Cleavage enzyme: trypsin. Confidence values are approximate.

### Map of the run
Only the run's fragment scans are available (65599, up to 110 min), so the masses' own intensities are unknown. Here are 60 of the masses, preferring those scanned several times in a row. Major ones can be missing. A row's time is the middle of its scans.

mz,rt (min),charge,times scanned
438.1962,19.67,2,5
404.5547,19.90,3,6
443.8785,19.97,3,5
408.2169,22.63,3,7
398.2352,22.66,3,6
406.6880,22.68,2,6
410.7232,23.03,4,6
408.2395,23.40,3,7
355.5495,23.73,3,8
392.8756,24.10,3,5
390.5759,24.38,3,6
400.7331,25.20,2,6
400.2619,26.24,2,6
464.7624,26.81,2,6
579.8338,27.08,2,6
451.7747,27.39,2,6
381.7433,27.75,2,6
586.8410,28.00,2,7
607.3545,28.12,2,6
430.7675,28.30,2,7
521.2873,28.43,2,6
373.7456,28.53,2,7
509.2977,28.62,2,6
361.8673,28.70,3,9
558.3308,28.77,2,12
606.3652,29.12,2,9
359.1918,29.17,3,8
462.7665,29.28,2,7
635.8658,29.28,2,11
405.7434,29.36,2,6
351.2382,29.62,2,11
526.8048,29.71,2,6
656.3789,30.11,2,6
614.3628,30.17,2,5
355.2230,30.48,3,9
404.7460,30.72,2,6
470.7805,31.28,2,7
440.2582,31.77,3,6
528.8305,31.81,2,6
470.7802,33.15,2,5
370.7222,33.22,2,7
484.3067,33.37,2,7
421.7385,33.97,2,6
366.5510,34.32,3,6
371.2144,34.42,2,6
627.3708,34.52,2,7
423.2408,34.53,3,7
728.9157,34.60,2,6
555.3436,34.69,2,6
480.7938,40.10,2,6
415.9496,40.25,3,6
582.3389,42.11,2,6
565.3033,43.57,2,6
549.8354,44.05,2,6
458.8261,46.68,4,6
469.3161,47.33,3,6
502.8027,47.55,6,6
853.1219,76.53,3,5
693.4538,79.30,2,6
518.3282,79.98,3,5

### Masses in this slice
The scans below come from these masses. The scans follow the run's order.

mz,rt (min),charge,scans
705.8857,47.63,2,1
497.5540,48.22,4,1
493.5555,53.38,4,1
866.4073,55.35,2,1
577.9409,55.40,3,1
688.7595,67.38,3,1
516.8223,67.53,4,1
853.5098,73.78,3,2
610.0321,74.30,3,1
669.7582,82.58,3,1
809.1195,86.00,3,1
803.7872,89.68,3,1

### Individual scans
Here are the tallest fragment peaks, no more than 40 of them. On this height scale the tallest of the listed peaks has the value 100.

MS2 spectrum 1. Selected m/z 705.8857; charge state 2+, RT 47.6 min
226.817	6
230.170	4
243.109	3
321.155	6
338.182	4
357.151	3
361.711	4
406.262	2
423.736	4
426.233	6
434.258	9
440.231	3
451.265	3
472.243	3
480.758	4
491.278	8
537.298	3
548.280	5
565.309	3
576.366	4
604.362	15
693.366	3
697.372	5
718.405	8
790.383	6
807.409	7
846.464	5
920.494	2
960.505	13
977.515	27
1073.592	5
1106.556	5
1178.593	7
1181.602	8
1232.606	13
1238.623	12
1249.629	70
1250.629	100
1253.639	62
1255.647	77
Labelled peaks:
338.18,y(2)+
451.27,y(3)+
565.31,y(4)+
693.37,y(5)+
807.41,y(6)+
920.49,y(7)+
977.52,y(8)+
434.26,b(1)+
491.28,b(2)+
604.36,b(3)+
718.41,b(4)+
846.46,b(5)+
960.51,b(6)+
1073.59,b(7)+
321.16,y(2)-NH3+
548.28,y(4)-NH3+
790.38,y(6)-NH3+
406.26,a(1)+
576.37,a(3)+
697.37,prec-NH3++
357.15,int. NQN
Leading candidate: (tmtpro)-EGINQNLYR
Match probability: 99%

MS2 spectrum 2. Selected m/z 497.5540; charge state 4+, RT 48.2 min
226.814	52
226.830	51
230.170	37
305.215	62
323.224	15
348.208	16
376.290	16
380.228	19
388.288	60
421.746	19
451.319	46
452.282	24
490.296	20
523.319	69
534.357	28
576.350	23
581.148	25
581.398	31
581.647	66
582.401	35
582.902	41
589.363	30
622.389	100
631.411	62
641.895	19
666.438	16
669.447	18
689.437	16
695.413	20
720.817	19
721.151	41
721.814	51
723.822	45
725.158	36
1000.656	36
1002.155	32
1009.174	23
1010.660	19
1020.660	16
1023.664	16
Labelled peaks:
451.32,y(1)+
695.41,y(3)+
348.21,y(3)++
452.28,b(1)+
523.32,b(2)+
622.39,b(3)+
380.23,b(4)++
534.36,y(2)-CH4SO+
631.41,y(3)-CH4SO+
421.75,b(5)-H2O++
305.22,intact tag
Leading candidate: (tmtpro)-FAVHTK(tmtpro)PM(ox)K(tmtpro)
Match probability: 99%

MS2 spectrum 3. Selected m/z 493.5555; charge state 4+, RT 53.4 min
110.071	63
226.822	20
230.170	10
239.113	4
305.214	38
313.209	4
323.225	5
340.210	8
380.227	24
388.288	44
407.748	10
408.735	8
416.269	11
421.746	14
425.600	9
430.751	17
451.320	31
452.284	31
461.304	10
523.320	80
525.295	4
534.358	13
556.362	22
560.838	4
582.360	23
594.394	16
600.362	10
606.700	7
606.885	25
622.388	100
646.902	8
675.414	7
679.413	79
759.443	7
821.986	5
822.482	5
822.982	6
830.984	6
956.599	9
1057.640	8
Against scan 2, the neutral mass is about 15.99 Da lighter. Shared peaks include that scan's b(1)+, b(2)+, b(3)+, b(4)++ and y(1)+. Shifted by that mass, divided by the ion's charge: that scan's y(3)+ to 679.41, y(3)++ to 340.21.
Labelled peaks:
451.32,y(1)+
582.36,y(2)+
679.41,y(3)+
340.21,y(3)++
556.36,y(4)++
606.89,y(5)++
675.41,y(6)++
452.28,b(1)+
523.32,b(2)+
622.39,b(3)+
759.44,b(4)+
380.23,b(4)++
430.75,b(5)++
646.90,b(6)++
421.75,b(5)-H2O++
594.39,a(3)+
239.11,int. HT
534.36,int. TK(tmtpro)
110.07,immonium H
305.21,intact tag
Leading candidate: (tmtpro)-FAVHTK(tmtpro)PMK(tmtpro)
Match probability: 99%

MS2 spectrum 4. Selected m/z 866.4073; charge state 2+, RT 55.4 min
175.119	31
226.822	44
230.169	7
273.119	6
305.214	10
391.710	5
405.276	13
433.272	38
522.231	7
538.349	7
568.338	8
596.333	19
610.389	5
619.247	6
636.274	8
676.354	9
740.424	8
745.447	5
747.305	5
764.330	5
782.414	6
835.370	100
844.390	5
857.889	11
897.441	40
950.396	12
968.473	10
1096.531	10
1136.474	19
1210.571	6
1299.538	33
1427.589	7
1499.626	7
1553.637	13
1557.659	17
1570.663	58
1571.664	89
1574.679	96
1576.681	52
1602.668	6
Labelled peaks:
175.12,y(1)+
522.23,y(4)+
636.27,y(5)+
764.33,y(6)+
835.37,y(7)+
950.40,y(8)+
1136.47,y(9)+
1299.54,y(10)+
433.27,b(1)+
596.33,b(2)+
782.41,b(3)+
897.44,b(4)+
968.47,b(5)+
1096.53,b(6)+
1210.57,b(7)+
273.12,y(2)-NH3+
619.25,y(5)-NH3+
747.31,y(6)-NH3+
405.28,a(1)+
568.34,a(2)+
857.89,prec-NH3++
305.21,intact tag
Leading candidate: (tmtpro)-QYWDAQNMTDR
Match probability: 99%

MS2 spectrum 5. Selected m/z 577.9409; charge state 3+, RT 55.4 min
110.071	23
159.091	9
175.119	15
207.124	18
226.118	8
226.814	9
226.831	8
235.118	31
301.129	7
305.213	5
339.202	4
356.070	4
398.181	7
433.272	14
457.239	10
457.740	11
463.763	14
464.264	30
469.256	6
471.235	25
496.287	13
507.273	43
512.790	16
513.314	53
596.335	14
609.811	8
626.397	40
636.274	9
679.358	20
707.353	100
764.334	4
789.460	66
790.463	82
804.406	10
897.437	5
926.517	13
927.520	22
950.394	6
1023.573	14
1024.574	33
Same neutral mass as scan 4, in a different charge state and at about the same time. The peaks in common include scan 4's b(1)+, b(2)+, b(4)+, y(1)+, y(5)+, y(6)+ and y(8)+.
Labelled peaks:
175.12,y(1)+
636.27,y(5)+
764.33,y(6)+
950.39,y(8)+
433.27,b(1)+
596.34,b(2)+
897.44,b(4)+
159.09,immonium W
305.21,intact tag
Leading candidate: (tmtpro)-QYWDAQNMTDR
Match probability: 90%
Further peaks fit a co-eluting peptide: (tmtpro)-SDAEPHYLPQLR (3+, m/z 577.31): b(2)+ 507.27, y(4)+ 513.31, y(5)+ 626.40, b(4)+ 707.35, y(6)+ 789.46, b(5)+ 804.41, y(7)+ 926.52, y(8)+ 1023.57

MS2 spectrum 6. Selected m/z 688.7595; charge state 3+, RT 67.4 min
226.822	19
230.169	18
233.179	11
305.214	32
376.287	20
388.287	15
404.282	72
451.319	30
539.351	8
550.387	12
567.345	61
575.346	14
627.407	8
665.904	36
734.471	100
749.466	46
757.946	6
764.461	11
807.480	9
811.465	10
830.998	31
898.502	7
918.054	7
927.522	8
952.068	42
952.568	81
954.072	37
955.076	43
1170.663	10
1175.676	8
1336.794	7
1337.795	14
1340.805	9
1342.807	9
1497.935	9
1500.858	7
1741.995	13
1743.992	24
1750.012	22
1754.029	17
Labelled peaks:
451.32,y(1)+
550.39,y(2)+
734.47,y(4)+
627.41,y(6)++
1497.94,y(8)+
749.47,y(8)++
831.00,y(9)++
404.28,b(1)+
567.35,b(2)+
811.47,b(4)+
898.50,b(5)+
665.90,b(6)++
757.95,b(8)++
807.48,b(9)++
376.29,a(1)+
539.35,a(2)+
764.46,int. PFSK(tmtpro)
305.21,intact tag
Leading candidate: (tmtpro)-VYPFSK(tmtpro)PSVK(tmtpro)
Match probability: 99%

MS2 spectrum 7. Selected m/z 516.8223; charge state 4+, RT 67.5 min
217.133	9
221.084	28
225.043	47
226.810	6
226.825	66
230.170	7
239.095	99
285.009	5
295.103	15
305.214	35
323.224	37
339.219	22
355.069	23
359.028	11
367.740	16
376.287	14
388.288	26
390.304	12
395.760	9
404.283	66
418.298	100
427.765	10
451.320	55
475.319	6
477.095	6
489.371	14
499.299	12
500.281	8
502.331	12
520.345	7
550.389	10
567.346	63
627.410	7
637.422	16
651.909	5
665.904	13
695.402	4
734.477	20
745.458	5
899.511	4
The same neutral mass as scan 6, at another charge and at about the same time. Shared peaks include scan 6's b(1)+, b(2)+, b(6)++, y(1)+, y(2)+, y(4)+ and y(6)++.
Labelled peaks:
451.32,y(1)+
550.39,y(2)+
637.42,y(3)+
734.48,y(4)+
367.74,y(4)++
627.41,y(6)++
404.28,b(1)+
567.35,b(2)+
665.90,b(6)++
376.29,a(1)+
305.21,intact tag
Leading candidate: (tmtpro)-VYPFSK(tmtpro)PSVK(tmtpro)
Match probability: 99%

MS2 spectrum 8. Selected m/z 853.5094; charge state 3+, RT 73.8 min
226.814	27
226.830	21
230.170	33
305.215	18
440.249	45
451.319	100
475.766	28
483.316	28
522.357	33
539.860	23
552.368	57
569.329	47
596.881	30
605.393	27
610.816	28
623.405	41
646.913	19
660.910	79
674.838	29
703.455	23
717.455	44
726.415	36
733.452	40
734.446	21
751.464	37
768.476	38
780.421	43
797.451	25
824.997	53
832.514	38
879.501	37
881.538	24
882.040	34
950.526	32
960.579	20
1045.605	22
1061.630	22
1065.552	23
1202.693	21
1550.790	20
Labelled peaks:
451.32,y(1)+
522.36,y(2)+
726.42,y(4)+
797.45,y(5)+
483.32,b(3)++
539.86,b(4)++
596.88,b(5)++
660.91,b(6)++
717.46,b(7)++
825.00,b(10)++
881.54,b(11)++
605.39,y(3)-CH4SO+
733.45,y(5)-CH4SO+
780.42,y(5)-NH3+
950.53,y(7)-NH3+
475.77,y(7)-NH3++
960.58,y(8)-CH4SO+
1061.63,y(9)-CH4SO+
1045.61,b(15)-H2O++
305.22,intact tag
882.04,b(11)++ isotope
Leading candidate: (tmtpro)-EK(tmtpro)VINQLTGGLAGM(ox)AK(tmtpro)
Match probability: 99%

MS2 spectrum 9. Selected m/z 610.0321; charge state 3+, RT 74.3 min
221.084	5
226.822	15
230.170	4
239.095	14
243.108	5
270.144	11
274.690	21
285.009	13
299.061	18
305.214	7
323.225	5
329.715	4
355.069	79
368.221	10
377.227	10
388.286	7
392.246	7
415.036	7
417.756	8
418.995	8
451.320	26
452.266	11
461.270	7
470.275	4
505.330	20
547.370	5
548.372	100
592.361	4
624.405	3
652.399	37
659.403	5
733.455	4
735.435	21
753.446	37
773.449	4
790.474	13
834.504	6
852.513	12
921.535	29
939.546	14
Labelled peaks:
451.32,y(1)+
548.37,y(2)+
274.69,y(2)++
733.46,y(4)+
790.47,y(5)+
392.25,b(1)+
505.33,b(2)+
652.40,b(3)+
753.45,b(4)+
852.51,b(5)+
939.55,b(6)+
659.40,y(3)-NH3+
773.45,y(5)-NH3+
735.44,b(4)-H2O+
834.50,b(5)-H2O+
921.54,b(6)-H2O+
624.41,a(3)+
243.11,int. GGQ
305.21,intact tag
Leading candidate: (tmtpro)-SLFTVSVGGQPK(tmtpro)
Match probability: 99%

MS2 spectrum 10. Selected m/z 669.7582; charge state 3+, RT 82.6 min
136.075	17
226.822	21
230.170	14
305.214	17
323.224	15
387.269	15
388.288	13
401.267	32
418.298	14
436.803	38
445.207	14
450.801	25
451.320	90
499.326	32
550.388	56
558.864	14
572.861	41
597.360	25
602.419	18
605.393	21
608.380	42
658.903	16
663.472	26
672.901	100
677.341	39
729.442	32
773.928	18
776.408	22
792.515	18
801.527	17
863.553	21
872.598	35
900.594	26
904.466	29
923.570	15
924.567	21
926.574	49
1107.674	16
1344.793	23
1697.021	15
Labelled peaks:
451.32,y(1)+
550.39,y(2)+
663.47,y(3)+
792.52,y(4)+
863.55,y(5)+
1107.67,y(7)+
801.53,b(4)+
401.27,b(4)++
900.59,b(5)+
450.80,b(5)++
499.33,b(6)++
572.86,b(7)++
608.38,b(8)++
1344.79,b(9)+
672.90,b(9)++
729.44,b(10)++
658.90,y(9)-H2O++
872.60,a(5)+
445.21,int. PFAE
305.21,intact tag
Leading candidate: (tmtpro)-RIVQVPFAELVK(tmtpro)
Match probability: 99%

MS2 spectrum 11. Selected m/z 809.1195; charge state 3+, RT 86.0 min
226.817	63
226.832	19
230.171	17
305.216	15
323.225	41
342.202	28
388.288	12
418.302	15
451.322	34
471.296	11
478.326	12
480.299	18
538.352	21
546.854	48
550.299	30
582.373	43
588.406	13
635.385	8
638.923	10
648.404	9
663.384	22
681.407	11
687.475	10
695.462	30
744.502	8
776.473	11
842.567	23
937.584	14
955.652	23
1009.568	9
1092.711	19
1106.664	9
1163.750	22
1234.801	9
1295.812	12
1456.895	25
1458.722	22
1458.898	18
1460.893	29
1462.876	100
Labelled peaks:
451.32,y(1)+
538.35,y(2)+
418.30,b(1)+
588.41,b(3)+
687.48,b(4)+
744.50,b(5)+
1106.66,b(8)+
342.20,y(3)-H2O++
1009.57,y(7)-CH4SO+
305.22,intact tag
Leading candidate: (tmtpro)-LVAVGNTFVFPM(ox)AGYSK(tmtpro)
Match probability: 90%

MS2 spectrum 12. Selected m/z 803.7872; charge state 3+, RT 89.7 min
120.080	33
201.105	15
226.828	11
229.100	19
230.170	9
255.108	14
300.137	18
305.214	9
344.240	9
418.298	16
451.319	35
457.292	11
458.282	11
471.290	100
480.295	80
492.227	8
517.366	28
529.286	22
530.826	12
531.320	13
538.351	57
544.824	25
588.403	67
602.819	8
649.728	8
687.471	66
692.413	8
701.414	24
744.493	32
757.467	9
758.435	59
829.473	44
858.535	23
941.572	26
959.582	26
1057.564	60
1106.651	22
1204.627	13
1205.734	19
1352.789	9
Relative to scan 11, the neutral mass is about 16.00 Da lighter. The peaks in common include that scan's b(1)+, b(3)+, b(4)+, b(5)+, b(8)+, y(1)+ and y(2)+.
Labelled peaks:
451.32,y(1)+
538.35,y(2)+
701.41,y(3)+
758.44,y(4)+
829.47,y(5)+
1057.56,y(7)+
529.29,y(7)++
1204.63,y(8)+
602.82,y(8)++
418.30,b(1)+
517.37,b(2)+
588.40,b(3)+
687.47,b(4)+
744.49,b(5)+
858.54,b(6)+
959.58,b(7)+
1106.65,b(8)+
1352.79,b(10)+
941.57,b(7)-H2O+
201.11,int. PM-CO
229.10,int. PM
300.14,int. PMA
120.08,immonium F
305.21,intact tag
Leading candidate: (tmtpro)-LVAVGNTFVFPMAGYSK(tmtpro)
Match probability: 99%

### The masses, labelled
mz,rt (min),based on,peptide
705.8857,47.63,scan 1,(tmtpro)-EGINQNLYR
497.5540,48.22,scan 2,(tmtpro)-FAVHTK(tmtpro)PM(ox)K(tmtpro)
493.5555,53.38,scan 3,(tmtpro)-FAVHTK(tmtpro)PMK(tmtpro)
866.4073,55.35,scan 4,(tmtpro)-QYWDAQNMTDR
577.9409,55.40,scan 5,(tmtpro)-QYWDAQNMTDR
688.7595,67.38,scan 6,(tmtpro)-VYPFSK(tmtpro)PSVK(tmtpro)
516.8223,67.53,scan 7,(tmtpro)-VYPFSK(tmtpro)PSVK(tmtpro)
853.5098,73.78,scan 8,(tmtpro)-EK(tmtpro)VINQLTGGLAGM(ox)AK(tmtpro)
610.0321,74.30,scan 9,(tmtpro)-SLFTVSVGGQPK(tmtpro)
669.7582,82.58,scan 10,(tmtpro)-RIVQVPFAELVK(tmtpro)
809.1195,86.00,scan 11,(tmtpro)-LVAVGNTFVFPM(ox)AGYSK(tmtpro)
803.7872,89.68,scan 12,(tmtpro)-LVAVGNTFVFPMAGYSK(tmtpro)